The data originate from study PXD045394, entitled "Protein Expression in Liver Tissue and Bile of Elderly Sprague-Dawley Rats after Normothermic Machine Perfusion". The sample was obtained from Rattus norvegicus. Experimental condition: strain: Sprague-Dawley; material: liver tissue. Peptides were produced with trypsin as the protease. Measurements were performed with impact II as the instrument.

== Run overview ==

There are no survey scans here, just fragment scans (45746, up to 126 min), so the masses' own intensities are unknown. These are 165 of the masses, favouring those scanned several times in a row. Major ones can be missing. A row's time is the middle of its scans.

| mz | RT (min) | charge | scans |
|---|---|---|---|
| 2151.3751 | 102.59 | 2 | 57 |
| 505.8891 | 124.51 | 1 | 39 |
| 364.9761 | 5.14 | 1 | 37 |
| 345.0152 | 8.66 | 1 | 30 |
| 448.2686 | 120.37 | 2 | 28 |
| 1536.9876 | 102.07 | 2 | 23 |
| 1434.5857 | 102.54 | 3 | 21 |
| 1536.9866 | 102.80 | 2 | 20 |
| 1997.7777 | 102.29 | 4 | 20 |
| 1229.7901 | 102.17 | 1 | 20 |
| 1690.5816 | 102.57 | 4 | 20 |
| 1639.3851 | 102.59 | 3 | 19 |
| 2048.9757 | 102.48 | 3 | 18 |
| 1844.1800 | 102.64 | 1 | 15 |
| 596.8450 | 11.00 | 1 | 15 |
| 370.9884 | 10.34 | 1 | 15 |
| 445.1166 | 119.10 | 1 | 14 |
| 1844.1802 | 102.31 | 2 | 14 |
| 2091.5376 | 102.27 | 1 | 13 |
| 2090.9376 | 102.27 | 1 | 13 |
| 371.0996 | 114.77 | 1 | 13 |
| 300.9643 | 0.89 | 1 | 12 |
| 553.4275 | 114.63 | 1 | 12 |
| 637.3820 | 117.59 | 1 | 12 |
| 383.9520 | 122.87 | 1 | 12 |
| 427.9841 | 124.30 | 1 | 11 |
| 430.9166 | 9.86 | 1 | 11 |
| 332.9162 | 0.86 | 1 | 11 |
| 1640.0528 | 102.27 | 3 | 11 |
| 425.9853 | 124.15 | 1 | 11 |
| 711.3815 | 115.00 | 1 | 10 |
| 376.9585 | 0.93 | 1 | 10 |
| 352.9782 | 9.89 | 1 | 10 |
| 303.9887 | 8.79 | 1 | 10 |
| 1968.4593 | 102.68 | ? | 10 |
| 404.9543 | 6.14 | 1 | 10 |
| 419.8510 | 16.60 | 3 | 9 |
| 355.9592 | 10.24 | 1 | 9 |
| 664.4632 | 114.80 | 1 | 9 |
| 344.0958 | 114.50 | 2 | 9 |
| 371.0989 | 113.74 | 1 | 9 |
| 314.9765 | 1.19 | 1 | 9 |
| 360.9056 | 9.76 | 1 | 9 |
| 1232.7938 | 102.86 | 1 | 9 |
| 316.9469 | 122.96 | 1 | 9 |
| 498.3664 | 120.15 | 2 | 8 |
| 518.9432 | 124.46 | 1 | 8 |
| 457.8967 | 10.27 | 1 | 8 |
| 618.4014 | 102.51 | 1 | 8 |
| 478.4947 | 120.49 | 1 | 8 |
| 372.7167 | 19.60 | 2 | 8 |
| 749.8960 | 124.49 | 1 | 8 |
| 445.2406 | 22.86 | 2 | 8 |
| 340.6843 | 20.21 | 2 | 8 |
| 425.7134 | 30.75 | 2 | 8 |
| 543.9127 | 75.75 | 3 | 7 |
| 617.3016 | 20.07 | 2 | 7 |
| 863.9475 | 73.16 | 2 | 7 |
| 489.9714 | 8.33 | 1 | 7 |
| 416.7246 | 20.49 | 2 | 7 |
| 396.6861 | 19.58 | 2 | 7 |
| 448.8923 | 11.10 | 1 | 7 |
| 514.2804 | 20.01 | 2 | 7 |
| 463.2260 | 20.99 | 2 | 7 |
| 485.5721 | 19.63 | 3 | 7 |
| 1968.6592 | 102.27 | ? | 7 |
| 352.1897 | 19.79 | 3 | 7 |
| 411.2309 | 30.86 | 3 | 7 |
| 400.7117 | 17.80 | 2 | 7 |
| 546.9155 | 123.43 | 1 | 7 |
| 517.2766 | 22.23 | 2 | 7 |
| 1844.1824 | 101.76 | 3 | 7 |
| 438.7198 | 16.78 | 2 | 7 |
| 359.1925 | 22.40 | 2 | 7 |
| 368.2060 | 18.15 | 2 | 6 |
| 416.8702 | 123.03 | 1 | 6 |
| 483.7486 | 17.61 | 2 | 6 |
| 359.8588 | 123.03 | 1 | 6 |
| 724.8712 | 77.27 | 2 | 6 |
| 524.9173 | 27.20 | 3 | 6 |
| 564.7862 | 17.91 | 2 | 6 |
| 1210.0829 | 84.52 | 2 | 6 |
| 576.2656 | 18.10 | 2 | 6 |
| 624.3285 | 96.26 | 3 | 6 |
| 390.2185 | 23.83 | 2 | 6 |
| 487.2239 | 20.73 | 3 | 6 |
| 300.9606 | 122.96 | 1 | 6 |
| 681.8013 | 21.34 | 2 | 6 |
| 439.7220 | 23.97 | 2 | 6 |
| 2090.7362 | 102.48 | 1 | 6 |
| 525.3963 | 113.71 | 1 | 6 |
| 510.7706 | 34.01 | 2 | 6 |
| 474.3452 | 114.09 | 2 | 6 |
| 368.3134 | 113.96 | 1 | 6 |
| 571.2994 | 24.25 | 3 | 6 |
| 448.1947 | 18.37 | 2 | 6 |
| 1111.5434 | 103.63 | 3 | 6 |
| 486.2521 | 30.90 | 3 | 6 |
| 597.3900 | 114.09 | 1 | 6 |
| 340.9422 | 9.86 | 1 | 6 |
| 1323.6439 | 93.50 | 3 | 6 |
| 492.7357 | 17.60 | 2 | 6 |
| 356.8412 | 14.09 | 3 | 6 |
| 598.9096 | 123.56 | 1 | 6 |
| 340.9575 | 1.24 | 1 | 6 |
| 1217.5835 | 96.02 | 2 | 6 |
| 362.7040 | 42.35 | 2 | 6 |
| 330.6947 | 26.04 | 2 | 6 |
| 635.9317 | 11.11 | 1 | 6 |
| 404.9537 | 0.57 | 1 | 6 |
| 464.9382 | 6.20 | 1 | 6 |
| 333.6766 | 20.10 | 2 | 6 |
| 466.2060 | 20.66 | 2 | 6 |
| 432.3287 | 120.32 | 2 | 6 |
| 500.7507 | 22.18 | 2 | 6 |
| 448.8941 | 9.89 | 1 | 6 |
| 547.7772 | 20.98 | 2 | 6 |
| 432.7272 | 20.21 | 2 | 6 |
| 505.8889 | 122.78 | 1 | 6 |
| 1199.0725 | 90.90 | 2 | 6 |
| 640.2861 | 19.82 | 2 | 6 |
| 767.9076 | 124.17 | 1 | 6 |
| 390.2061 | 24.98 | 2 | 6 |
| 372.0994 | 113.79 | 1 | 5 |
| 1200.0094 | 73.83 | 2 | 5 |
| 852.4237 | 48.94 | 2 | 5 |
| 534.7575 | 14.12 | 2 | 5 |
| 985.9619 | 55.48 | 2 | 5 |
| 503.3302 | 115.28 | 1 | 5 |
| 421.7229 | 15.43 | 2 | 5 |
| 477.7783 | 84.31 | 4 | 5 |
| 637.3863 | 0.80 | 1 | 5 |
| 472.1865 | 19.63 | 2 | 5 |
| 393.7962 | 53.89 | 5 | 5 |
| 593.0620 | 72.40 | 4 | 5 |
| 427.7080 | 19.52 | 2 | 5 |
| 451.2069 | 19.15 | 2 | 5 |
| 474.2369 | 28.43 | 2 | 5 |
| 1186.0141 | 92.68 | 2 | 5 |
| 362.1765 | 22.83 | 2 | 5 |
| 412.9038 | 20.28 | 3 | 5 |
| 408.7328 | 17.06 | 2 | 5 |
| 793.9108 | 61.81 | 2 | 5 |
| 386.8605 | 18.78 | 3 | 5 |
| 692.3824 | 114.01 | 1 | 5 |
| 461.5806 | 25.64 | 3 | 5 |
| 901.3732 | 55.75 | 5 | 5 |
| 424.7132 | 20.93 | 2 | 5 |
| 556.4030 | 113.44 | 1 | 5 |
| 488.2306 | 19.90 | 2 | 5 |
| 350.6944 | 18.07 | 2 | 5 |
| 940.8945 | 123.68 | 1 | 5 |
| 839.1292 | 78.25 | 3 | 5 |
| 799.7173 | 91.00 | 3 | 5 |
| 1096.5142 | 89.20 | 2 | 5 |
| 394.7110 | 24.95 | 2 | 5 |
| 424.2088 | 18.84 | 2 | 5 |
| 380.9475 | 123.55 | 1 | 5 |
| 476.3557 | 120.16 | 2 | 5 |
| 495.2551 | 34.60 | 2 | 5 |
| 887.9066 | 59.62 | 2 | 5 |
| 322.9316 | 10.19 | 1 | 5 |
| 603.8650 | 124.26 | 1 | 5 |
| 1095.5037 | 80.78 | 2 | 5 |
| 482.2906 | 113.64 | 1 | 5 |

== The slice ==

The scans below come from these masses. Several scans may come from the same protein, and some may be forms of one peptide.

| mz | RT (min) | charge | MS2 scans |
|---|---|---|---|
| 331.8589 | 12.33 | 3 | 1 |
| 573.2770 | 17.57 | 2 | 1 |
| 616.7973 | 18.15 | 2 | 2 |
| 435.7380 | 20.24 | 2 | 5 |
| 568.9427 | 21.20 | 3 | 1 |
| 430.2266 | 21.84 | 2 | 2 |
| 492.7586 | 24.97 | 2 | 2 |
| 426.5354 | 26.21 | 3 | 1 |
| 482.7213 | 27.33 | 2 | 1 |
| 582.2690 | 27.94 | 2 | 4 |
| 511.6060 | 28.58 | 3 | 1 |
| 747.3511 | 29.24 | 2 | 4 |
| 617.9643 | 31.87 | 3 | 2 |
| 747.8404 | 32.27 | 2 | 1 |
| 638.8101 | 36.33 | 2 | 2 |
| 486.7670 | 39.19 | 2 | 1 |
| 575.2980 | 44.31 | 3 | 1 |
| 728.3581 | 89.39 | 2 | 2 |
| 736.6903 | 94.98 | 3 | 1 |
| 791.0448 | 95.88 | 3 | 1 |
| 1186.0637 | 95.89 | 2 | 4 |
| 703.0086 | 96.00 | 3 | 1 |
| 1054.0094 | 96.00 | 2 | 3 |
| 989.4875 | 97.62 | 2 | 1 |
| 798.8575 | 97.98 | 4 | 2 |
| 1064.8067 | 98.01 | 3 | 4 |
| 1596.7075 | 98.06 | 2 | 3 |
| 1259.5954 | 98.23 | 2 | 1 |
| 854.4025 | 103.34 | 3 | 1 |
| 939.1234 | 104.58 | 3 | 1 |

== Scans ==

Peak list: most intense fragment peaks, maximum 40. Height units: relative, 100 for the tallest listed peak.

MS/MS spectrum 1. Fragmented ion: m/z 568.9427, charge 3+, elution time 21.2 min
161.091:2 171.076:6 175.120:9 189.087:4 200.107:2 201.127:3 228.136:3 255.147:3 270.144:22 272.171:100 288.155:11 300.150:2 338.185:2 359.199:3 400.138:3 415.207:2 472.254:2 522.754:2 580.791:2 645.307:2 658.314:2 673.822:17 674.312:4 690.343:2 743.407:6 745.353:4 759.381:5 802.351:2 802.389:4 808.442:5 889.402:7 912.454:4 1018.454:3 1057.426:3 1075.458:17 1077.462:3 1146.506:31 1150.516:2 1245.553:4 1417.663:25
Fragment matches:
| m/z | ion |
|---|---|
| 161.09 | a_2 |
| 171.08 | b_2-H2O |
| 175.12 | y_1 |
| 189.09 | b_2 |
| 228.14 | VAG internal |
| 255.15 | y_2-NH3 |
| 270.14 | b_3-H2O |
| 272.17 | y_2 |
| 288.16 | b_3 |
| 359.20 | b_4 |
| 472.25 | DTVR internal |
| 580.79 | y_11^2 |
| 645.31 | y_12^2 |
| 673.82 | y_13^2 |
| 743.41 | y_6 |
| 912.45 | y_8-NH3 |
| 1417.66 | y_14 |
Best match: STVAGESGSADTVRDPR, firm, 99%
From: Catalase (Cat, P04762)

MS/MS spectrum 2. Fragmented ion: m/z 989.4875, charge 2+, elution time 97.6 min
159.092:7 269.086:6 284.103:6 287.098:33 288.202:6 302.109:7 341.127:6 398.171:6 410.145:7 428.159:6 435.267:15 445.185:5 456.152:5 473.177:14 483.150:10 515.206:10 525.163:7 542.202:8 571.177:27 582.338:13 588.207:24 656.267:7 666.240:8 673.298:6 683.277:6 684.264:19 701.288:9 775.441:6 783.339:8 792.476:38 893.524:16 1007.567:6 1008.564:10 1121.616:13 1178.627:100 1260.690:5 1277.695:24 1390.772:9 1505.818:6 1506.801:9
Fragment matches:
| m/z | ion |
|---|---|
| 159.09 | immonium W |
| 269.09 | b_3-H2O |
| 287.10 | b_3 |
| 288.20 | y_2 |
| 435.27 | y_3 |
| 445.19 | a_4 |
| 456.15 | b_4-NH3 |
| 473.18 | b_4 |
| 571.18 | b_5-NH3 |
| 582.34 | y_4 |
| 588.21 | b_5 |
| 673.30 | a_6 |
| 683.28 | b_6-H2O |
| 684.26 | b_6-NH3 |
| 701.29 | b_6 |
| 775.44 | y_6-NH3 |
| 783.34 | b_7-NH3 |
| 792.48 | y_6 |
| 893.52 | y_7 |
| 1007.57 | y_8 |
| 1121.62 | y_9 |
| 1178.63 | y_10 |
| 1277.70 | y_11 |
| 1390.77 | y_12 |
| 1505.82 | y_13 |
Best match: DGNWDLVGNNTPIFFIR, firm, 99%
From: Catalase (Cat, P04762)

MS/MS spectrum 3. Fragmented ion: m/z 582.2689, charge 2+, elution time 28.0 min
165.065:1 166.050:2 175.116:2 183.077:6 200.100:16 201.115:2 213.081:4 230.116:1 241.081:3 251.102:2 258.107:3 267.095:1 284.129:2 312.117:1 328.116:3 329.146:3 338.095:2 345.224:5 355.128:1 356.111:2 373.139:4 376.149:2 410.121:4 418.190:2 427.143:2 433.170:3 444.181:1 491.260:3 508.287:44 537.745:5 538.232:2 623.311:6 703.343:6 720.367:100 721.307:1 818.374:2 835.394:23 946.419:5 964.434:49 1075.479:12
Fragment matches:
| m/z | ion |
|---|---|
| 175.12 | y_1 |
| 183.08 | b_2-NH3 |
| 200.10 | b_2 |
| 258.11 | QE internal |
| 312.12 | b_3-NH3 |
| 328.12 | DPD internal |
| 329.15 | b_3 |
| 345.22 | y_3 |
| 376.15 | PDY internal |
| 427.14 | b_4-NH3 |
| 433.17 | PDYG internal |
| 491.26 | y_4-NH3 |
| 508.29 | y_4 |
| 537.75 | y_9-H2O^2 |
| 538.23 | y_9-NH3^2 |
| 623.31 | y_5 |
| 703.34 | y_6-NH3 |
| 720.37 | y_6 |
| 818.37 | y_7-NH3 |
| 835.39 | y_7 |
| 946.42 | y_8-H2O |
| 964.43 | y_8 |
| 1075.48 | y_9-NH3 |
Best match: AQEDPDYGLR, firm, 99%
From: Catalase (Cat, P04762)

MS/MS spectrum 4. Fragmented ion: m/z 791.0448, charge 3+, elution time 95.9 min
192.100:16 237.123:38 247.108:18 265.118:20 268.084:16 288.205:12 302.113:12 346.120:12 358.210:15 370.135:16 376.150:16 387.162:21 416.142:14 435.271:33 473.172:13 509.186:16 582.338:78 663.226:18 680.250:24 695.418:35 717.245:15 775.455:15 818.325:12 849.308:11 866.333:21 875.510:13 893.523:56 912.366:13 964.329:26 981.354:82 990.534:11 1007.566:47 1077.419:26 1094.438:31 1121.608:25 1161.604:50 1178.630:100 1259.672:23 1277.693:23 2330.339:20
Compared with scan 2, this peptide measures about 393.15 Da heavier. The peaks in common include that scan's y_2, y_3, y_4, y_7, y_8, y_9, y_10 and y_11. Shifted by that mass: scan 2's b_3 to 680.25 (b_6 here), b_4 to 866.33 (b_7 here), b_5 to 981.35 (b_8 here), b_6 to 1094.44 (b_9 here).
Fragment matches:
| m/z | ion |
|---|---|
| 237.12 | a_2 |
| 247.11 | b_2-H2O |
| 265.12 | b_2 |
| 288.21 | y_2 |
| 302.11 | WD internal |
| 358.21 | PIF internal |
| 376.15 | b_3-H2O |
| 387.16 | GNNT internal |
| 416.14 | EDGN internal |
| 435.27 | y_3 |
| 509.19 | b_4 |
| 582.34 | y_4 |
| 663.23 | b_6-NH3 |
| 680.25 | b_6 |
| 695.42 | y_5 |
| 775.46 | y_6-NH3 |
| 849.31 | b_7-NH3 |
| 866.33 | b_7 |
| 875.51 | y_7-H2O |
| 893.52 | y_7 |
| 964.33 | b_8-NH3 |
| 981.35 | b_8 |
| 990.53 | y_8-NH3 |
| 1007.57 | y_8 |
| 1077.42 | b_9-NH3 |
| 1094.44 | b_9 |
| 1121.61 | y_9 |
| 1161.60 | y_10-NH3 |
| 1178.63 | y_10 |
| 1259.67 | y_11-H2O |
| 1277.69 | y_11 |
Best match: YTEDGNWDLVGNNTPIFFIR, firm, 98%
From: Catalase (Cat, P04762)

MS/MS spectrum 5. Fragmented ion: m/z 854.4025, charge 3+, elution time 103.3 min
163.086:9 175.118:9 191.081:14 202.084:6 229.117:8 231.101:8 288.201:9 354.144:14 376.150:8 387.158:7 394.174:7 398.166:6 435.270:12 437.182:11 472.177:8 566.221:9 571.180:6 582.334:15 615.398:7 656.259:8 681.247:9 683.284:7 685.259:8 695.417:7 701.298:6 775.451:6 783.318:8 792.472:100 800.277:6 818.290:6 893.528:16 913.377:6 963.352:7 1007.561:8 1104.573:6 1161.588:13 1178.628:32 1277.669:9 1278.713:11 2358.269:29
Compared with scan 4, this peptide measures about 190.07 Da heavier. The peaks in common include that scan's y_2, y_3, y_4, y_5, y_7, y_8 and y_10.
Fragment matches:
| m/z | ion |
|---|---|
| 163.09 | a_1 |
| 175.12 | y_1 |
| 191.08 | b_1 |
| 229.12 | DL internal |
| 288.20 | y_2 |
| 354.14 | b_2 |
| 387.16 | GNNT internal |
| 435.27 | y_3 |
| 437.18 | b_3-H2O |
| 566.22 | b_4-H2O |
| 582.33 | y_4 |
| 681.25 | b_5-H2O |
| 695.42 | y_5 |
| 775.45 | y_6-NH3 |
| 792.47 | y_6 |
| 893.53 | y_7 |
| 1007.56 | y_8 |
| 1104.57 | y_9-NH3 |
| 1161.59 | y_10-NH3 |
| 1178.63 | y_10 |
Best match: (+43.01)-FYTEDGNWDLVGNNTPIFFIR, good, 90%
From: Catalase (Cat, P04762)

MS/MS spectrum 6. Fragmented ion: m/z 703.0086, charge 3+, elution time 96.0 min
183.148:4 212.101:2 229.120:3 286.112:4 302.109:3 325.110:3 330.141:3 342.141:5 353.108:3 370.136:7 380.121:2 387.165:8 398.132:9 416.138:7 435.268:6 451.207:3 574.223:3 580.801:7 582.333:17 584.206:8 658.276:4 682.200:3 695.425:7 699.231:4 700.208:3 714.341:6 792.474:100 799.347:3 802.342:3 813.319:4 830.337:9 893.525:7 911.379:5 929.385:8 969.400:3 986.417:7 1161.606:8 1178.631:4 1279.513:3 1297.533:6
Relative to scan 2, this peptide measures about 129.04 Da heavier. Recurring here: scan 2's y_3, y_4, y_6, y_7 and y_10. Moved by the same mass: scan 2's b_3 to 416.14 (b_4 here), b_6 to 830.34 (b_7 here).
Fragment matches:
| m/z | ion |
|---|---|
| 286.11 | GNN internal |
| 330.14 | NNT internal |
| 398.13 | b_4-H2O |
| 416.14 | b_4 |
| 435.27 | y_3 |
| 582.33 | y_4 |
| 584.21 | b_5-H2O |
| 695.43 | y_5 |
| 699.23 | b_6-H2O |
| 700.21 | b_6-NH3 |
| 792.47 | y_6 |
| 813.32 | b_7-NH3 |
| 830.34 | b_7 |
| 893.53 | y_7 |
| 911.38 | b_8-H2O |
| 929.39 | b_8 |
| 969.40 | b_9-NH3 |
| 986.42 | b_9 |
| 1161.61 | y_10-NH3 |
| 1178.63 | y_10 |
| 1297.53 | b_12-H2O |
Best match: EDGNWDLVGNNTPIFFIR, firm, 99%
From: Catalase (Cat, P04762)

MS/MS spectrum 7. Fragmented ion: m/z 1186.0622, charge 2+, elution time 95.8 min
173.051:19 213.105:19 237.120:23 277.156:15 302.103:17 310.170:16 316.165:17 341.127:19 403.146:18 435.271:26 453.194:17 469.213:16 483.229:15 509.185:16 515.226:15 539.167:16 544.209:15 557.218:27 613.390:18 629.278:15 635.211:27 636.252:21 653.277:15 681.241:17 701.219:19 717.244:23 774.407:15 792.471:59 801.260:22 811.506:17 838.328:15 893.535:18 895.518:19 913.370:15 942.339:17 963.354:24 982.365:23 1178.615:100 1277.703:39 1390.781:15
The same neutral mass as scan 4, in a different charge state and at about the same time. The peaks in common include that scan's b_4, y_3, y_7, y_10 and y_11.
Fragment matches:
| m/z | ion |
|---|---|
| 237.12 | a_2 |
| 403.15 | TEDG internal |
| 435.27 | y_3 |
| 509.19 | b_4 |
| 792.47 | y_6 |
| 893.54 | y_7 |
| 963.35 | b_8-H2O |
| 1178.62 | y_10 |
| 1277.70 | y_11 |
| 1390.78 | y_12 |
Best match: YTEDGNWDLVGNNTPIFFIR, good, 90%
From: Catalase (Cat, P04762)

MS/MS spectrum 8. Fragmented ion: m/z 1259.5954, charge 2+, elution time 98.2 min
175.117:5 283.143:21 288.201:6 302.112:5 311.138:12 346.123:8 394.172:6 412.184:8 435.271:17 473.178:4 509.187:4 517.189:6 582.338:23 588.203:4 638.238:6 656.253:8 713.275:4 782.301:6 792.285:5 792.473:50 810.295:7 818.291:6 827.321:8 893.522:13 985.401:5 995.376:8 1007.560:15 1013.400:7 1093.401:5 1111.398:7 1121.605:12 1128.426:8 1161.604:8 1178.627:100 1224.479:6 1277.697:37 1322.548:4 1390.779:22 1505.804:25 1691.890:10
Compared with scan 5, the neutral mass is about 43.01 Da lighter. Shared peaks include that scan's y_1, y_2, y_3, y_4, y_6, y_7, y_8 and y_10. Shifted by that mass: that scan's b_2 to 311.14.
Fragment matches:
| m/z | ion |
|---|---|
| 175.12 | y_1 |
| 283.14 | a_2 |
| 288.20 | y_2 |
| 302.11 | WD internal |
| 311.14 | b_2 |
| 346.12 | TED internal |
| 394.17 | b_3-H2O |
| 412.18 | b_3 |
| 435.27 | y_3 |
| 473.18 | DGNW internal |
| 509.19 | YTED internal |
| 582.34 | y_4 |
| 638.24 | b_5-H2O |
| 656.25 | b_5 |
| 713.28 | b_6 |
| 792.47 | y_6 |
| 810.30 | b_7-NH3 |
| 827.32 | b_7 |
| 893.52 | y_7 |
| 985.40 | a_8 |
| 995.38 | b_8-H2O |
| 1007.56 | y_8 |
| 1013.40 | b_8 |
| 1111.40 | b_9-NH3 |
| 1121.61 | y_9 |
| 1128.43 | b_9 |
| 1161.60 | y_10-NH3 |
| 1178.63 | y_10 |
| 1224.48 | b_10-NH3 |
| 1277.70 | y_11 |
| 1322.55 | b_11-H2O |
| 1390.78 | y_12 |
| 1505.80 | y_13 |
| 1691.89 | y_14 |
Best match: FYTEDGNWDLVGNNTPIFFIR, firm, 99%
From: Catalase (Cat, P04762)

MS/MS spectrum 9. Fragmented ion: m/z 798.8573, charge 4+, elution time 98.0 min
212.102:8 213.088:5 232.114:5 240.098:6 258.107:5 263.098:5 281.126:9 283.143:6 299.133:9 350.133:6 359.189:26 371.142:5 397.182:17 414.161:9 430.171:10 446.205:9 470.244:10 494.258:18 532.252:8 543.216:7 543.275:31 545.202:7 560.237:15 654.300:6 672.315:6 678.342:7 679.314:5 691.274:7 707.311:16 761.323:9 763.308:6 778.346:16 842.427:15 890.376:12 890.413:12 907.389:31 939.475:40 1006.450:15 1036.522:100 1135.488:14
Fragment matches:
| m/z | ion |
|---|---|
| 212.10 | b_2 |
| 213.09 | DP internal |
| 240.10 | EQ-H2O internal |
| 258.11 | EQ internal |
| 281.13 | PSN-H2O internal |
| 283.14 | b_3 |
| 299.13 | PSN internal |
| 359.19 | y_3 |
| 397.18 | b_4 |
| 414.16 | DPSN internal |
| 430.17 | PSNM internal |
| 470.24 | y_9^2 |
| 494.26 | PPGIE internal |
| 532.25 | a_5 |
| 543.22 | b_5-NH3 |
| 543.28 | y_5 |
| 560.24 | b_5 |
| 654.30 | y_6-H2O |
| 672.32 | y_6 |
| 679.31 | a_6 |
| 707.31 | b_6 |
| 761.32 | b_7-NH3 |
| 778.35 | b_7 |
| 842.43 | y_8 |
| 890.38 | b_8-NH3 |
| 907.39 | b_8 |
| 939.48 | y_9 |
| 1006.45 | b_9 |
| 1036.52 | y_10 |
| 1135.49 | b_10 |
Best match: NPANYFAEVEQMAFDPSNMPPGIEPSPDK, firm, 99%
From: Catalase (Cat, P04762)

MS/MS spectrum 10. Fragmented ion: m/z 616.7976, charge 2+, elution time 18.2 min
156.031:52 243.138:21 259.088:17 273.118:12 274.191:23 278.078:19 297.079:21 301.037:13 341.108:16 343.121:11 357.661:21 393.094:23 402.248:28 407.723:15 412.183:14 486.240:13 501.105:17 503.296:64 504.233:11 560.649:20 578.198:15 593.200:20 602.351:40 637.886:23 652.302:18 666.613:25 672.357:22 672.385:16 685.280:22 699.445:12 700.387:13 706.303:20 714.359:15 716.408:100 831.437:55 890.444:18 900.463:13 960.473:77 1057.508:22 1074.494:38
Fragment matches:
| m/z | ion |
|---|---|
| 273.12 | b_3 |
| 274.19 | y_2 |
| 402.25 | y_3 |
| 503.30 | y_4 |
| 602.35 | y_5 |
| 716.41 | y_6 |
| 831.44 | y_7 |
| 960.47 | y_8 |
| 1057.51 | y_9-NH3 |
Best match: SANEDNVTQVR, firm, 99%
From: Catalase (Cat, P04762)

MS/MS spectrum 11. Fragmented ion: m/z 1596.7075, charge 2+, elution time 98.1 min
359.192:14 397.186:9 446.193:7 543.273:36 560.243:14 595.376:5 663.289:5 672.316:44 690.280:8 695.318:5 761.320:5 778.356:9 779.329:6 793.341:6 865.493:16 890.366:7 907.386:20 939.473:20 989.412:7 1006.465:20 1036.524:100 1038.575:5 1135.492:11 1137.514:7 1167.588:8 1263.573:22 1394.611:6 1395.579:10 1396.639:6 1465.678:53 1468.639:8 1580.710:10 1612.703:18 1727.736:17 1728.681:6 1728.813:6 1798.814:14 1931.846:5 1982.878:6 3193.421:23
The same neutral mass as scan 9, in a different charge state and at about the same time. Recurring here: that scan's b_8, b_9, b_10, y_3, y_5, y_6, y_9 and y_10.
Fragment matches:
| m/z | ion |
|---|---|
| 359.19 | y_3 |
| 397.19 | b_4 |
| 543.27 | y_5 |
| 560.24 | b_5 |
| 672.32 | y_6 |
| 690.28 | b_6-NH3 |
| 761.32 | b_7-NH3 |
| 778.36 | b_7 |
| 890.37 | b_8-NH3 |
| 907.39 | b_8 |
| 939.47 | y_9 |
| 989.41 | b_9-NH3 |
| 1006.47 | b_9 |
| 1036.52 | y_10 |
| 1135.49 | b_10 |
| 1167.59 | y_11 |
| 1263.57 | b_11 |
| 1394.61 | b_12 |
| 1465.68 | y_14 |
| 1580.71 | y_15 |
| 1612.70 | b_14 |
| 1727.74 | b_15 |
| 1798.81 | y_17 |
Best match: NPANYFAEVEQMAFDPSNMPPGIEPSPDK, firm, 99%
From: Catalase (Cat, P04762)

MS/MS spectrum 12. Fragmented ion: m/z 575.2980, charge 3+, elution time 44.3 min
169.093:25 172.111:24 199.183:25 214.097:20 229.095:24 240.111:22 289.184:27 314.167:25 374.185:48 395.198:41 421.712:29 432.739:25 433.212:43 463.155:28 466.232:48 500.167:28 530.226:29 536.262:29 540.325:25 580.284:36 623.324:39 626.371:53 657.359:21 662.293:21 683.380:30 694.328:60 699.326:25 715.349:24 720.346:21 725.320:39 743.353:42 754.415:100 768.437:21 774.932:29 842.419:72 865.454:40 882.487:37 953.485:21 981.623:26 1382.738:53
Fragment matches:
| m/z | ion |
|---|---|
| 229.10 | b_2 |
| 289.18 | y_3 |
| 421.71 | b_7^2 |
| 432.74 | y_9-H2O^2 |
| 580.28 | b_5 |
| 623.32 | y_12^2 |
| 626.37 | y_6 |
| 683.38 | y_7 |
| 715.35 | a_6 |
| 743.35 | b_6 |
| 754.42 | y_8 |
| 774.93 | y_15-H2O^2 |
| 842.42 | b_7 |
| 865.45 | y_9-NH3 |
| 882.49 | y_9 |
| 1382.74 | y_13 |
Best match: (+43.01)-NAIHTYVQAGSHIAAK, fair, 70%
From: Catalase (Cat, P04762), if the peptide is right

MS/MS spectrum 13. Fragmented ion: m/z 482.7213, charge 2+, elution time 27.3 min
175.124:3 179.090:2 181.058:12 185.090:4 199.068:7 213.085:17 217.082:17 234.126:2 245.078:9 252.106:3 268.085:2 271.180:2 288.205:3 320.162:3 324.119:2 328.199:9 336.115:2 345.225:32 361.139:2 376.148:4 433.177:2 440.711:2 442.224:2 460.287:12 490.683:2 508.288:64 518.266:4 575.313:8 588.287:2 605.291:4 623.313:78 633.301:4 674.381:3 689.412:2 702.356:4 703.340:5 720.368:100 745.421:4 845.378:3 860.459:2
Relative to scan 3, the neutral mass is about 199.10 Da lighter. Shared peaks include scan 3's y_3, y_4, y_5 and y_6.
Fragment matches:
| m/z | ion |
|---|---|
| 217.08 | a_2 |
| 245.08 | b_2 |
| 271.18 | y_2-NH3 |
| 288.21 | y_2 |
| 324.12 | b_3-H2O |
| 328.20 | y_3-NH3 |
| 345.23 | y_3 |
| 376.15 | PDY internal |
| 508.29 | y_4 |
| 623.31 | y_5 |
| 702.36 | y_6-H2O |
| 703.34 | y_6-NH3 |
| 720.37 | y_6 |
Best match: EDPDYGLR, firm, 99%
From: Catalase (Cat, P04762)

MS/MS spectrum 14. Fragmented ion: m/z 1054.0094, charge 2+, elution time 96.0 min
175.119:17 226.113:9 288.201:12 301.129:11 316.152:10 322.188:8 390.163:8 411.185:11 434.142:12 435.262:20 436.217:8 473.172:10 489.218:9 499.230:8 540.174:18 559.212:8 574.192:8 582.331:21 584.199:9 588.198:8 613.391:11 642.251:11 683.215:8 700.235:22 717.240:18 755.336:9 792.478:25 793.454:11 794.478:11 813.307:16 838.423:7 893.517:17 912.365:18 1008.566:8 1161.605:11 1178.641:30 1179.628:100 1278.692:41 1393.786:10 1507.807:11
The same neutral mass as scan 6, in a different charge state and at about the same time. Shared peaks include that scan's y_3, y_4, y_6, y_7 and y_10.
Fragment matches:
| m/z | ion |
|---|---|
| 175.12 | y_1 |
| 288.20 | y_2 |
| 435.26 | y_3 |
| 473.17 | DGNW internal |
| 582.33 | y_4 |
| 584.20 | b_5-H2O |
| 717.24 | b_6 |
| 792.48 | y_6 |
| 813.31 | b_7-NH3 |
| 893.52 | y_7 |
| 912.37 | b_8-NH3 |
| 1161.61 | y_10-NH3 |
| 1178.64 | y_10 |
Best match: EDGNWDLVGNNTPIFFIR, good, 90%
From: Catalase (Cat, P04762)

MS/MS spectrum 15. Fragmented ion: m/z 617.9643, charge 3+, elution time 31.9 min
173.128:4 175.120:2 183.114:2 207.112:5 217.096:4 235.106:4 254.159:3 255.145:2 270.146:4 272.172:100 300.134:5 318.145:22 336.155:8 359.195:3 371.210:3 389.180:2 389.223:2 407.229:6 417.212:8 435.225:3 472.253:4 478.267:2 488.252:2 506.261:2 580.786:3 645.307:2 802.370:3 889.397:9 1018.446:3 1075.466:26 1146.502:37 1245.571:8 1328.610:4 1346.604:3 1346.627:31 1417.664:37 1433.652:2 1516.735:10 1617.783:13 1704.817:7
Against scan 1, the neutral mass is about 147.06 Da heavier. The peaks in common include that scan's y_1, y_2, y_11^2, y_12^2 and y_14. Moved by the same mass: that scan's b_2 to 336.16 (b_3 here), b_3 to 435.23 (b_4 here), b_4 to 506.26 (b_5 here).
Fragment matches:
| m/z | ion |
|---|---|
| 175.12 | y_1 |
| 207.11 | a_2 |
| 217.10 | b_2-H2O |
| 235.11 | b_2 |
| 254.16 | y_2-H2O |
| 255.15 | y_2-NH3 |
| 272.17 | y_2 |
| 318.15 | b_3-H2O |
| 336.16 | b_3 |
| 359.20 | STVA internal |
| 407.23 | a_4 |
| 417.21 | b_4-H2O |
| 435.23 | b_4 |
| 472.25 | DTVR internal |
| 478.27 | a_5 |
| 488.25 | b_5-H2O |
| 506.26 | b_5 |
| 580.79 | y_11^2 |
| 645.31 | y_12^2 |
| 1328.61 | y_13-H2O |
| 1346.63 | y_13 |
| 1417.66 | y_14 |
| 1516.74 | y_15 |
| 1617.78 | y_16 |
| 1704.82 | y_17 |
Best match: FSTVAGESGSADTVRDPR, firm, 99%
From: Catalase (Cat, P04762)

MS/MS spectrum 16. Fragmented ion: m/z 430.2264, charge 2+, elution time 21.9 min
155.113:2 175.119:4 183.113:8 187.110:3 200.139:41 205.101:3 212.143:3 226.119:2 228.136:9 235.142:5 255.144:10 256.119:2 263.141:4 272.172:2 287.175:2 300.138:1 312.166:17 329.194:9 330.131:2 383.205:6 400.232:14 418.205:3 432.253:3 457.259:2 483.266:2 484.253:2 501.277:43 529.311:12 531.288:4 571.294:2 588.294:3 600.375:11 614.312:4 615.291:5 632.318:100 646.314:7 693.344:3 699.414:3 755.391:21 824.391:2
Fragment matches:
| m/z | ion |
|---|---|
| 175.12 | y_1 |
| 200.14 | a_2 |
| 226.12 | AGP internal |
| 228.14 | b_2 |
| 255.14 | y_2-NH3 |
| 272.17 | y_2 |
| 312.17 | y_3-NH3 |
| 329.19 | y_3 |
| 383.21 | y_4-NH3 |
| 400.23 | y_4 |
| 483.27 | y_5-H2O |
| 484.25 | y_5-NH3 |
| 501.28 | y_5 |
| 614.31 | y_6-H2O |
| 615.29 | y_6-NH3 |
| 632.32 | y_6 |
Best match: NIMTAGPR, firm, 99%
From: Catalase (Cat, P04762)

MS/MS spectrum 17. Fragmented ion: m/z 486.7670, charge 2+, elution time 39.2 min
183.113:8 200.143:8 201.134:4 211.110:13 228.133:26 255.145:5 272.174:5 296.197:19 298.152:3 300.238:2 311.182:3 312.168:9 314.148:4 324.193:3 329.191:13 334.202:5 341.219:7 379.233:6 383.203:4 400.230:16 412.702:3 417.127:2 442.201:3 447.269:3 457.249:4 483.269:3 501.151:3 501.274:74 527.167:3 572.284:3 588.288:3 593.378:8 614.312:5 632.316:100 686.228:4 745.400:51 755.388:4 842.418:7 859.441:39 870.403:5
Against scan 16, the neutral mass is about 113.08 Da heavier. Shared peaks include that scan's y_2, y_3, y_4, y_5 and y_6. Moved by the same mass: scan 16's b_2 to 341.22 (b_3 here).
Fragment matches:
| m/z | ion |
|---|---|
| 200.14 | a_2 |
| 211.11 | b_2-NH3 |
| 228.13 | b_2 |
| 255.15 | y_2-NH3 |
| 272.17 | y_2 |
| 311.18 | y_3-H2O |
| 312.17 | y_3-NH3 |
| 324.19 | b_3-NH3 |
| 329.19 | y_3 |
| 341.22 | b_3 |
| 383.20 | y_4-NH3 |
| 400.23 | y_4 |
| 483.27 | y_5-H2O |
| 501.27 | y_5 |
| 614.31 | y_6-H2O |
| 632.32 | y_6 |
| 745.40 | y_7 |
| 842.42 | y_8-NH3 |
| 859.44 | y_8 |
Best match: LNIMTAGPR, firm, 99%
From: Catalase (Cat, P04762)

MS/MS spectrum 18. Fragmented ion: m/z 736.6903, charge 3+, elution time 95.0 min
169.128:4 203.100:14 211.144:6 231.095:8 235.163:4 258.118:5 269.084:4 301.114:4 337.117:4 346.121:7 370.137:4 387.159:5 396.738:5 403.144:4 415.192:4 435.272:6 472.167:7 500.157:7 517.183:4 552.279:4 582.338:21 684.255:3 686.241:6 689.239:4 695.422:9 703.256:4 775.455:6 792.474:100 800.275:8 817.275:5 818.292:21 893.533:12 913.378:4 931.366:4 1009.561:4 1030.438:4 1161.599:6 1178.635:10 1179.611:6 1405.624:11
Relative to scan 14, the neutral mass is about 101.04 Da heavier. The peaks in common include that scan's y_3, y_4, y_6, y_7 and y_10. Moved by the same mass: that scan's b_6 to 818.29 (b_7 here).
Fragment matches:
| m/z | ion |
|---|---|
| 203.10 | a_2 |
| 211.14 | PI internal |
| 231.10 | b_2 |
| 346.12 | b_3 |
| 387.16 | GNNT internal |
| 396.74 | y_6^2 |
| 403.14 | b_4 |
| 415.19 | WDL internal |
| 435.27 | y_3 |
| 500.16 | b_5-NH3 |
| 517.18 | b_5 |
| 582.34 | y_4 |
| 686.24 | b_6-NH3 |
| 695.42 | y_5 |
| 703.26 | b_6 |
| 775.46 | y_6-NH3 |
| 792.47 | y_6 |
| 800.28 | b_7-H2O |
| 818.29 | b_7 |
| 893.53 | y_7 |
| 913.38 | b_8-H2O |
| 931.37 | b_8 |
| 1030.44 | b_9 |
| 1161.60 | y_10-NH3 |
| 1178.64 | y_10 |
Best match: TEDGNWDLVGNNTPIFFIR, firm, 99%
From: Catalase (Cat, P04762)

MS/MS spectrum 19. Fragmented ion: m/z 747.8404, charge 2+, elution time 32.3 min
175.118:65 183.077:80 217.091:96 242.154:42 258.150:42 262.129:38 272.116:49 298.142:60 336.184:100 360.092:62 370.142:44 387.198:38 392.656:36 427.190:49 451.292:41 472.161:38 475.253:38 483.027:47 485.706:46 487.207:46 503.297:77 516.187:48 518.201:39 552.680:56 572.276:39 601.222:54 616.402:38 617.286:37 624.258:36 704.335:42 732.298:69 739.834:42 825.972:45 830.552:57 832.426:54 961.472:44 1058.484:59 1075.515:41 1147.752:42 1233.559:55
Fragment matches:
| m/z | ion |
|---|---|
| 175.12 | y_1 |
| 503.30 | y_4 |
| 617.29 | y_11^2 |
| 832.43 | y_7 |
| 961.47 | y_8 |
| 1058.48 | y_9-NH3 |
| 1075.52 | y_9 |
| 1233.56 | y_11 |
Best match: FNSANEDN(+0.98)VTQVR, good, 90%
From: Catalase (Cat, P04762)

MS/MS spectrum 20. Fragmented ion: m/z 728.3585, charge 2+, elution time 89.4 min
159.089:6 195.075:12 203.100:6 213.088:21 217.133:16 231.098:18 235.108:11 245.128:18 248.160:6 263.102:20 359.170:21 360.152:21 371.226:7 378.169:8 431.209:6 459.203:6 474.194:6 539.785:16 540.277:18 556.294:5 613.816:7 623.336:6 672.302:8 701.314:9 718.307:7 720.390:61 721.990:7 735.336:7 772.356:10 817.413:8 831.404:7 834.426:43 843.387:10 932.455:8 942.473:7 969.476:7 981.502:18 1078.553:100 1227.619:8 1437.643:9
Fragment matches:
| m/z | ion |
|---|---|
| 203.10 | a_2 |
| 213.09 | b_2-H2O |
| 217.13 | FP-CO internal |
| 231.10 | b_2 |
| 235.11 | FD-CO internal |
| 245.13 | FP internal |
| 248.16 | y_2 |
| 263.10 | FD internal |
| 359.17 | PFN internal |
| 360.15 | b_3-H2O |
| 378.17 | b_3 |
| 474.19 | NPFD internal |
| 539.79 | y_9^2 |
| 623.34 | y_5 |
| 718.31 | b_6-H2O |
| 720.39 | y_6 |
| 817.41 | y_7-NH3 |
| 834.43 | y_7 |
| 981.50 | y_8 |
| 1078.55 | y_9 |
Best match: ETFPFNPFDLTK, firm, 99%
From: Catalase (Cat, P04762)

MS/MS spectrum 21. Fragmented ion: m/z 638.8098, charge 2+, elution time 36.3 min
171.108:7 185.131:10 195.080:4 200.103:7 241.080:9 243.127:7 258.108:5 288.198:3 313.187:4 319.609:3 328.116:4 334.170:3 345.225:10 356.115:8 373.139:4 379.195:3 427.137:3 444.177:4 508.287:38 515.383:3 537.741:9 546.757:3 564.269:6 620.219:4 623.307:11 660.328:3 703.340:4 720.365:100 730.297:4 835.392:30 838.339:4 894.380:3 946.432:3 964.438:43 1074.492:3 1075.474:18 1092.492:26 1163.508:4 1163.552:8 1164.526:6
Against scan 3, the neutral mass is about 113.08 Da heavier. The peaks in common include scan 3's y_3, y_4, y_5, y_6, y_7 and y_8. Shifted by that mass: scan 3's b_2 to 313.19 (b_3 here), y_1 to 288.20 (y_2 here).
Fragment matches:
| m/z | ion |
|---|---|
| 185.13 | b_2 |
| 200.10 | AQ internal |
| 258.11 | QE internal |
| 288.20 | y_2 |
| 313.19 | b_3 |
| 328.12 | DPD internal |
| 345.23 | y_3 |
| 508.29 | y_4 |
| 537.74 | y_9-H2O^2 |
| 546.76 | y_9^2 |
| 623.31 | y_5 |
| 703.34 | y_6-NH3 |
| 720.37 | y_6 |
| 835.39 | y_7 |
| 946.43 | y_8-H2O |
| 964.44 | y_8 |
| 1074.49 | y_9-H2O |
| 1075.47 | y_9-NH3 |
| 1092.49 | y_9 |
| 1163.55 | y_10 |
Best match: LAQEDPDYGLR, firm, 99%
From: Catalase (Cat, P04762)

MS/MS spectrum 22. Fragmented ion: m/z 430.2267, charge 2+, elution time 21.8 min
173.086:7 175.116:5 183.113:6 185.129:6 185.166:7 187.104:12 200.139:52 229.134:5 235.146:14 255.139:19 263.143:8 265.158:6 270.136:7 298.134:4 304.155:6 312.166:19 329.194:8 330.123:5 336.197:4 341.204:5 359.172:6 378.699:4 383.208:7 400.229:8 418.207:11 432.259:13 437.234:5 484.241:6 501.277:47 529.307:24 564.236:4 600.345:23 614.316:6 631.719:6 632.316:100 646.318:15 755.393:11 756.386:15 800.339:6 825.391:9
Same precursor as scan 16 and at about the same time. Recurring here: that scan's y_1, y_3, y_4, y_5 and y_6.
Fragment matches:
| m/z | ion |
|---|---|
| 175.12 | y_1 |
| 200.14 | a_2 |
| 312.17 | y_3-NH3 |
| 329.19 | y_3 |
| 359.17 | b_3 |
| 383.21 | y_4-NH3 |
| 400.23 | y_4 |
| 501.28 | y_5 |
| 614.32 | y_6-H2O |
| 632.32 | y_6 |
Best match: NIMTAGPR, firm, 99%
From: Catalase (Cat, P04762)

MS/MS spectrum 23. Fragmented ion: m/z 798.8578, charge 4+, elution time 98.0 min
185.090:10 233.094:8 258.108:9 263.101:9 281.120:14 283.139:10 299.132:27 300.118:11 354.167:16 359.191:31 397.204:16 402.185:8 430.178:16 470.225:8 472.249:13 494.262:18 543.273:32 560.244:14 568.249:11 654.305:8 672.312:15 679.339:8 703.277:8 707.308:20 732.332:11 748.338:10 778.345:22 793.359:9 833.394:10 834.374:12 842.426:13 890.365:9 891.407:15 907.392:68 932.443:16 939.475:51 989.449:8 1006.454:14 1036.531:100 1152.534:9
The same neutral mass as scan 11, in a different charge state and at about the same time. The peaks in common include that scan's b_7, b_8, b_9, y_3, y_5, y_6, y_9 and y_10.
Fragment matches:
| m/z | ion |
|---|---|
| 185.09 | PS internal |
| 258.11 | EQ internal |
| 263.10 | FD internal |
| 281.12 | PSN-H2O internal |
| 283.14 | b_3 |
| 299.13 | PSN internal |
| 300.12 | DPS internal |
| 359.19 | y_3 |
| 397.20 | PGIE internal |
| 494.26 | PPGIE internal |
| 543.27 | y_5 |
| 560.24 | b_5 |
| 654.31 | y_6-H2O |
| 672.31 | y_6 |
| 707.31 | b_6 |
| 778.35 | b_7 |
| 842.43 | y_8 |
| 890.37 | b_8-NH3 |
| 891.41 | y_17-NH3^2 |
| 907.39 | b_8 |
| 939.48 | y_9 |
| 989.45 | b_9-NH3 |
| 1006.45 | b_9 |
| 1036.53 | y_10 |
Best match: NPANYFAEVEQMAFDPSNMPPGIEPSPDK, good, 90%
From: Catalase (Cat, P04762)
Probable second peptide in the scan: LAASEAATAISHQAIQILGGMGYVTEMPAER, charge 4, m/z 797.40; its peaks: y_4 472.25, y_6 732.33, y_8 932.44, y_10 1152.53

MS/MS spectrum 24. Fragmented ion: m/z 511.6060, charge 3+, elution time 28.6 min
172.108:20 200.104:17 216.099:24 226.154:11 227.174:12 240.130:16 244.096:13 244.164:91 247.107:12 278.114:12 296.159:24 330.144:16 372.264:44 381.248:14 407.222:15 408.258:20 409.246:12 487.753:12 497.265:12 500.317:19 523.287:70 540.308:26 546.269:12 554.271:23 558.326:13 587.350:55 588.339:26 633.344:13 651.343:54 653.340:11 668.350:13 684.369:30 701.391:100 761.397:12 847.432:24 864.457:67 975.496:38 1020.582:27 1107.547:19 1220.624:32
Fragment matches:
| m/z | ion |
|---|---|
| 172.11 | a_2 |
| 200.10 | b_2 |
| 216.10 | SQ internal |
| 226.15 | y_2-H2O |
| 227.17 | LL internal |
| 244.16 | y_2 |
| 278.11 | YN internal |
| 296.16 | b_3-NH3 |
| 372.26 | y_3 |
| 408.26 | b_4-H2O |
| 409.25 | b_4-NH3 |
| 487.75 | y_8-H2O^2 |
| 500.32 | y_4 |
| 523.29 | b_5-H2O |
| 554.27 | y_9^2 |
| 587.35 | y_5 |
| 651.34 | b_6-H2O |
| 684.37 | y_6-NH3 |
| 701.39 | y_6 |
| 847.43 | y_7-NH3 |
| 864.46 | y_7 |
| 975.50 | y_8-NH3 |
| 1107.55 | y_9 |
| 1220.62 | y_10 |
Best match: QALLDQYNSQKPK, firm, 99%
From: Catalase (Cat, P04762)

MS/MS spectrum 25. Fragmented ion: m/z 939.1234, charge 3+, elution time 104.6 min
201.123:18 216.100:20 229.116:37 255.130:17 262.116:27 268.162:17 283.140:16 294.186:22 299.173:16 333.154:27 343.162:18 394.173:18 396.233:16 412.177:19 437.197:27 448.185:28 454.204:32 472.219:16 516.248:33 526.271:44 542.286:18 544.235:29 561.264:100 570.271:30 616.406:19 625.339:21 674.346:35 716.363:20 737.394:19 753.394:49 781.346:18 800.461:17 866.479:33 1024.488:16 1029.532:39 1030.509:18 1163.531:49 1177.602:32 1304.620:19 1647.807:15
Fragment matches:
| m/z | ion |
|---|---|
| 201.12 | a_2 |
| 229.12 | b_2 |
| 262.12 | FN internal |
| 294.19 | y_2 |
| 299.17 | NAI internal |
| 333.15 | FNA internal |
| 472.22 | b_4-H2O |
| 526.27 | y_4 |
| 544.24 | b_5-NH3 |
| 561.26 | b_5 |
| 625.34 | y_5 |
| 674.35 | b_6 |
| 753.39 | y_6 |
| 866.48 | y_7 |
| 1029.53 | y_8 |
| 1647.81 | y_13 |
Best match: DLFNAIASGNYPSWTFYIQVMTFK with an M+2 precursor, good, 85%; else DLFNAIASGN(+0.98)YPSWTFYIQVMTFK with an M+1 precursor, speculative, 5%
From: Catalase (Cat, P04762)

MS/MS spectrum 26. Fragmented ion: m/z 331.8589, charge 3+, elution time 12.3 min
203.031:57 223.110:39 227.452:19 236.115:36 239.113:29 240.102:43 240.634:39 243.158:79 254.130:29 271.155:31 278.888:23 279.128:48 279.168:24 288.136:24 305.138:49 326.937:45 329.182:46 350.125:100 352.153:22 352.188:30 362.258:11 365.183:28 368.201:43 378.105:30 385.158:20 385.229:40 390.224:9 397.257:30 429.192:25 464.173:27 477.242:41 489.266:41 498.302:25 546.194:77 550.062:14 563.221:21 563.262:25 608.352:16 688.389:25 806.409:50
Fragment matches:
| m/z | ion |
|---|---|
| 243.16 | a_2 |
| 254.13 | b_2-NH3 |
| 271.16 | b_2 |
| 368.20 | b_3 |
| 397.26 | y_3 |
| 498.30 | y_4 |
| 608.35 | y_5-H2O |
Best match: RNPQTHLK, good, 90%
From: Catalase (Cat, P04762)

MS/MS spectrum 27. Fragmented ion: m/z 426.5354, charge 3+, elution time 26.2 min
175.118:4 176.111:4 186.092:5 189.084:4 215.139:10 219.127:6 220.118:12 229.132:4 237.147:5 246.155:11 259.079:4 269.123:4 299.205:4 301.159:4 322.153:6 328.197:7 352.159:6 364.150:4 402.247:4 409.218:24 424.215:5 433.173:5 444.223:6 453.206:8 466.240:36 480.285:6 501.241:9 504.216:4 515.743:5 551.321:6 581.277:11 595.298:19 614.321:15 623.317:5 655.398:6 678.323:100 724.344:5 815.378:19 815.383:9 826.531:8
Fragment matches:
| m/z | ion |
|---|---|
| 175.12 | y_1 |
| 229.13 | y_2-NH3 |
| 246.16 | y_2 |
| 352.16 | DVH internal |
| 364.15 | b_3 |
| 433.17 | PDYG internal |
| 453.21 | TDVH internal |
| 466.24 | y_4 |
| 678.32 | y_6 |
| 815.38 | y_7 |
Best match: FTDVHPDYGAR, firm, 98%
From: Catalase (Cat, P04762)

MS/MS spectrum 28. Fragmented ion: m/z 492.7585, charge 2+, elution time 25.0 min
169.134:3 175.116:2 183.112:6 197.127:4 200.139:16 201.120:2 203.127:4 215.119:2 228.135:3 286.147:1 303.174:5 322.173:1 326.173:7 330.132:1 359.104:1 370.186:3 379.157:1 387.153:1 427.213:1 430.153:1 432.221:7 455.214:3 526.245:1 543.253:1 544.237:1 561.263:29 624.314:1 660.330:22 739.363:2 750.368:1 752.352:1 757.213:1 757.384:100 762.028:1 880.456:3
Fragment matches:
| m/z | ion |
|---|---|
| 169.13 | PV-CO internal |
| 197.13 | PV internal |
| 200.14 | a_2 |
| 228.14 | b_2 |
| 303.17 | y_3 |
| 326.17 | PVE internal |
| 330.13 | EEA internal |
| 370.19 | y_7-H2O^2 |
| 387.15 | EEAG internal |
| 432.22 | y_4 |
| 455.21 | PVEE internal |
| 543.25 | y_5-H2O |
| 544.24 | y_5-NH3 |
| 561.26 | y_5 |
| 660.33 | y_6 |
| 757.38 | y_7 |
Best match: NLPVEEAGR, firm, 99%
From: Catalase (Cat, P04762)

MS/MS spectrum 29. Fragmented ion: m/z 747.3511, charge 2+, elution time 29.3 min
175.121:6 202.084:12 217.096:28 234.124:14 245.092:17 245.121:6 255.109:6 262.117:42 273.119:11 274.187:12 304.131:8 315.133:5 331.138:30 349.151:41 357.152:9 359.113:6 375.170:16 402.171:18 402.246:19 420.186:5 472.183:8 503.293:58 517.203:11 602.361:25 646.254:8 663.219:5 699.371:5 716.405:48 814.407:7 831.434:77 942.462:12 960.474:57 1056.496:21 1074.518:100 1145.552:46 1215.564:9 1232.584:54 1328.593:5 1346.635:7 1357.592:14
Against scan 19, this peptide measures about 0.98 Da lighter. Recurring here: scan 19's y_1 and y_4. Shifted by that mass: that scan's y_7 to 831.43, y_8 to 960.47, y_9 to 1074.52, y_11 to 1232.58.
Fragment matches:
| m/z | ion |
|---|---|
| 175.12 | y_1 |
| 202.08 | NS internal |
| 234.12 | a_2 |
| 245.09 | b_2-NH3 |
| 255.11 | NSA-H2O internal |
| 262.12 | b_2 |
| 273.12 | NSA internal |
| 274.19 | y_2 |
| 331.14 | b_3-H2O |
| 349.15 | b_3 |
| 402.25 | y_3 |
| 420.19 | b_4 |
| 503.29 | y_4 |
| 517.20 | b_5-NH3 |
| 602.36 | y_5 |
| 646.25 | b_6-NH3 |
| 699.37 | y_6-NH3 |
| 716.41 | y_6 |
| 814.41 | y_7-NH3 |
| 831.43 | y_7 |
| 942.46 | y_8-H2O |
| 960.47 | y_8 |
| 1056.50 | y_9-H2O |
| 1074.52 | y_9 |
| 1145.55 | y_10 |
| 1215.56 | y_11-NH3 |
| 1232.58 | y_11 |
| 1346.64 | y_12 |
Best match: FNSANEDNVTQVR, firm, 99%
From: Catalase (Cat, P04762)

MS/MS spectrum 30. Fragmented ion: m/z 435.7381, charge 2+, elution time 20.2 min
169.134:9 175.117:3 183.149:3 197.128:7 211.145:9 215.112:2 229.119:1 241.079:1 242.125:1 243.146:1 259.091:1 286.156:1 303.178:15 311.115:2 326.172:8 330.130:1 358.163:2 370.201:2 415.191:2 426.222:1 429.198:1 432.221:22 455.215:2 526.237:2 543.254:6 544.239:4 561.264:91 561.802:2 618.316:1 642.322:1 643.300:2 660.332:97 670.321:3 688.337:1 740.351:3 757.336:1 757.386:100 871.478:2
Against scan 28, the neutral mass is about 114.04 Da lighter. The peaks in common include scan 28's y_3, y_4, y_5, y_6 and y_7.
Fragment matches:
| m/z | ion |
|---|---|
| 169.13 | PV-CO internal |
| 175.12 | y_1 |
| 183.15 | a_2 |
| 197.13 | PV internal |
| 211.15 | b_2 |
| 215.11 | y_2-NH3 |
| 229.12 | VE internal |
| 259.09 | EE internal |
| 303.18 | y_3 |
| 326.17 | PVE internal |
| 330.13 | EEA internal |
| 358.16 | VEE internal |
| 415.19 | y_4-NH3 |
| 429.20 | VEEA internal |
| 432.22 | y_4 |
| 455.22 | PVEE internal |
| 543.25 | y_5-H2O |
| 544.24 | y_5-NH3 |
| 561.26 | y_5 |
| 642.32 | y_6-H2O |
| 643.30 | y_6-NH3 |
| 660.33 | y_6 |
| 740.35 | y_7-NH3 |
| 757.39 | y_7 |
Best match: LPVEEAGR, firm, 99%
From: Catalase (Cat, P04762)

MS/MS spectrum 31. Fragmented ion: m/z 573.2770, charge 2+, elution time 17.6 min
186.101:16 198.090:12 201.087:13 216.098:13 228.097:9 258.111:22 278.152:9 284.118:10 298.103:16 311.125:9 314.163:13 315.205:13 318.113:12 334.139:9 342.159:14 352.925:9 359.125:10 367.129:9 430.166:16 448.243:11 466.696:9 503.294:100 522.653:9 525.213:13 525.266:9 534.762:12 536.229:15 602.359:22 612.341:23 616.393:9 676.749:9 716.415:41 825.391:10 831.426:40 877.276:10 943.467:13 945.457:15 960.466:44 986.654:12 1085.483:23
Against scan 10, this peptide measures about 87.04 Da lighter. Shared peaks include that scan's y_4, y_5, y_6, y_7 and y_8.
Fragment matches:
| m/z | ion |
|---|---|
| 298.10 | b_3-NH3 |
| 503.29 | y_4 |
| 602.36 | y_5 |
| 716.42 | y_6 |
| 831.43 | y_7 |
| 960.47 | y_8 |
Best match: ANEDNVTQVR, firm, 99%
From: Catalase (Cat, P04762)

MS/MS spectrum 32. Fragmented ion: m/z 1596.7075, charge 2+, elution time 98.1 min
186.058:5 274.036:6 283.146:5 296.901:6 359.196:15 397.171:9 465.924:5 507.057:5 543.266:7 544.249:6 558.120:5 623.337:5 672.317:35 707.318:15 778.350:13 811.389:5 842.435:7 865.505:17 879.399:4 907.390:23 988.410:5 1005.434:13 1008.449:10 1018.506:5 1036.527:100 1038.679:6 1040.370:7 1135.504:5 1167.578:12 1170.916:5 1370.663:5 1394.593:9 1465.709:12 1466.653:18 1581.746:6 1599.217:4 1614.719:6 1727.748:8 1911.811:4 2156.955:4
Same precursor as scan 11 and at about the same time. Shared peaks include scan 11's b_10, b_12, b_15, y_3, y_6, y_10, y_11 and y_14.
Fragment matches:
| m/z | ion |
|---|---|
| 359.20 | y_3 |
| 397.17 | PSPD internal |
| 672.32 | y_6 |
| 707.32 | b_6 |
| 778.35 | b_7 |
| 842.44 | y_8 |
| 879.40 | a_8 |
| 907.39 | b_8 |
| 1018.51 | y_10-H2O |
| 1036.53 | y_10 |
| 1135.50 | b_10 |
| 1167.58 | y_11 |
| 1394.59 | b_12 |
| 1465.71 | y_14 |
| 1727.75 | b_15 |
| 1911.81 | b_17 |
Best match: NPANYFAEVEQMAFDPSNMPPGIEPSPDK, good, 90%
From: Catalase (Cat, P04762)

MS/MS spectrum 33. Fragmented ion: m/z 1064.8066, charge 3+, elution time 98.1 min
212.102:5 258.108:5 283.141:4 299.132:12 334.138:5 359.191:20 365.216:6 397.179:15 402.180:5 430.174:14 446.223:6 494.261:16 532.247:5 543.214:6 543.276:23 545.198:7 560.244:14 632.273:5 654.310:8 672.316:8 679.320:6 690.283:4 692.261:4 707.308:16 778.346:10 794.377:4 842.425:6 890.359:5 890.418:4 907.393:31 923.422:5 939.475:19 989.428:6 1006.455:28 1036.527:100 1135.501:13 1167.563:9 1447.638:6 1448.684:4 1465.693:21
The same neutral mass as scan 9, in a different charge state and at about the same time. Shared peaks include that scan's b_9, b_10, y_3, y_5, y_6, y_8, y_9 and y_10.
Fragment matches:
| m/z | ion |
|---|---|
| 212.10 | b_2 |
| 258.11 | EQ internal |
| 283.14 | b_3 |
| 299.13 | PSN internal |
| 334.14 | AFD internal |
| 359.19 | y_3 |
| 365.22 | PPGI internal |
| 397.18 | b_4 |
| 430.17 | PSNM internal |
| 446.22 | y_4 |
| 494.26 | PPGIE internal |
| 532.25 | a_5 |
| 543.21 | b_5-NH3 |
| 543.28 | y_5 |
| 560.24 | b_5 |
| 654.31 | y_6-H2O |
| 672.32 | y_6 |
| 679.32 | a_6 |
| 690.28 | b_6-NH3 |
| 707.31 | b_6 |
| 778.35 | b_7 |
| 842.43 | y_8 |
| 890.36 | b_8-NH3 |
| 907.39 | b_8 |
| 939.48 | y_9 |
| 989.43 | b_9-NH3 |
| 1006.46 | b_9 |
| 1036.53 | y_10 |
| 1135.50 | b_10 |
| 1167.56 | y_11 |
| 1447.64 | b_13-H2O |
| 1465.69 | y_14 |
Best match: NPANYFAEVEQMAFDPSNMPPGIEPSPDK, firm, 99%
From: Catalase (Cat, P04762)

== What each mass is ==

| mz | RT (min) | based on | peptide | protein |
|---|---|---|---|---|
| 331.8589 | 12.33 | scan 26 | RNPQTHLK | Cat |
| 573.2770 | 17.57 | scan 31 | ANEDNVTQVR | Cat |
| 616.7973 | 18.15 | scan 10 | SANEDNVTQVR | Cat |
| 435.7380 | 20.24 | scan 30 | LPVEEAGR | Cat |
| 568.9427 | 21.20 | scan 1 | STVAGESGSADTVRDPR | Cat |
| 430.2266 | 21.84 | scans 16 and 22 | NIMTAGPR | Cat |
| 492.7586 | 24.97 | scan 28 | NLPVEEAGR | Cat |
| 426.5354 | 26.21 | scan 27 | FTDVHPDYGAR | Cat |
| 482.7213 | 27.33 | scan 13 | EDPDYGLR | Cat |
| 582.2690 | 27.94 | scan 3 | AQEDPDYGLR | Cat |
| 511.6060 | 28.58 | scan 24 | QALLDQYNSQKPK | Cat |
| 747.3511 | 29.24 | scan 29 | FNSANEDNVTQVR | Cat |
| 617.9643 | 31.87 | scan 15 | FSTVAGESGSADTVRDPR | Cat |
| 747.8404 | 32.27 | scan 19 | FNSANEDN(+0.98)VTQVR | Cat |
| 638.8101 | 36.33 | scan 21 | LAQEDPDYGLR | Cat |
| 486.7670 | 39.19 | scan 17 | LNIMTAGPR | Cat |
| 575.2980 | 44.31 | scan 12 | (+43.01)-NAIHTYVQAGSHIAAK (uncertain) | Cat, if the peptide is right |
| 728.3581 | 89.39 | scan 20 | ETFPFNPFDLTK | Cat |
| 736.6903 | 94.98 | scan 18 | TEDGNWDLVGNNTPIFFIR | Cat |
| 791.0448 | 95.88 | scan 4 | YTEDGNWDLVGNNTPIFFIR | Cat |
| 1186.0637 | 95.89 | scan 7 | YTEDGNWDLVGNNTPIFFIR | Cat |
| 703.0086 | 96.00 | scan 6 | EDGNWDLVGNNTPIFFIR | Cat |
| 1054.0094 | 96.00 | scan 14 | EDGNWDLVGNNTPIFFIR | Cat |
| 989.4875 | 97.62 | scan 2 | DGNWDLVGNNTPIFFIR | Cat |
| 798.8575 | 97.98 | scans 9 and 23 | NPANYFAEVEQMAFDPSNMPPGIEPSPDK | Cat |
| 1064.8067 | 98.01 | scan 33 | NPANYFAEVEQMAFDPSNMPPGIEPSPDK | Cat |
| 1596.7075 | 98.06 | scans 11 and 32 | NPANYFAEVEQMAFDPSNMPPGIEPSPDK | Cat |
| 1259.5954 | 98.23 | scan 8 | FYTEDGNWDLVGNNTPIFFIR | Cat |
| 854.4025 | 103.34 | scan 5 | (+43.01)-FYTEDGNWDLVGNNTPIFFIR | Cat |
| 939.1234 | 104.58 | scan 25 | DLFNAIASGNYPSWTFYIQVMTFK with an M+2 precursor | Cat |

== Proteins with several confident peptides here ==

- Scans 1, 2, 3, 4, 5, 6, 7, 8, 9, 10, 11, 13, 14, 15, 16, 17, 18, 19, 20, 21, 22, 23, 24, 25, 26, 27, 28, 29, 30, 31, 32 and 33: 23 peptides of Catalase (Cat, P04762). These scans cover residues 39-47, 113-130, 136-156, 170-177, 244-287, 290-301, 321-349, 432-444, 482-492 and 494-506 of its 527 residues. Scan 12 may belong here too.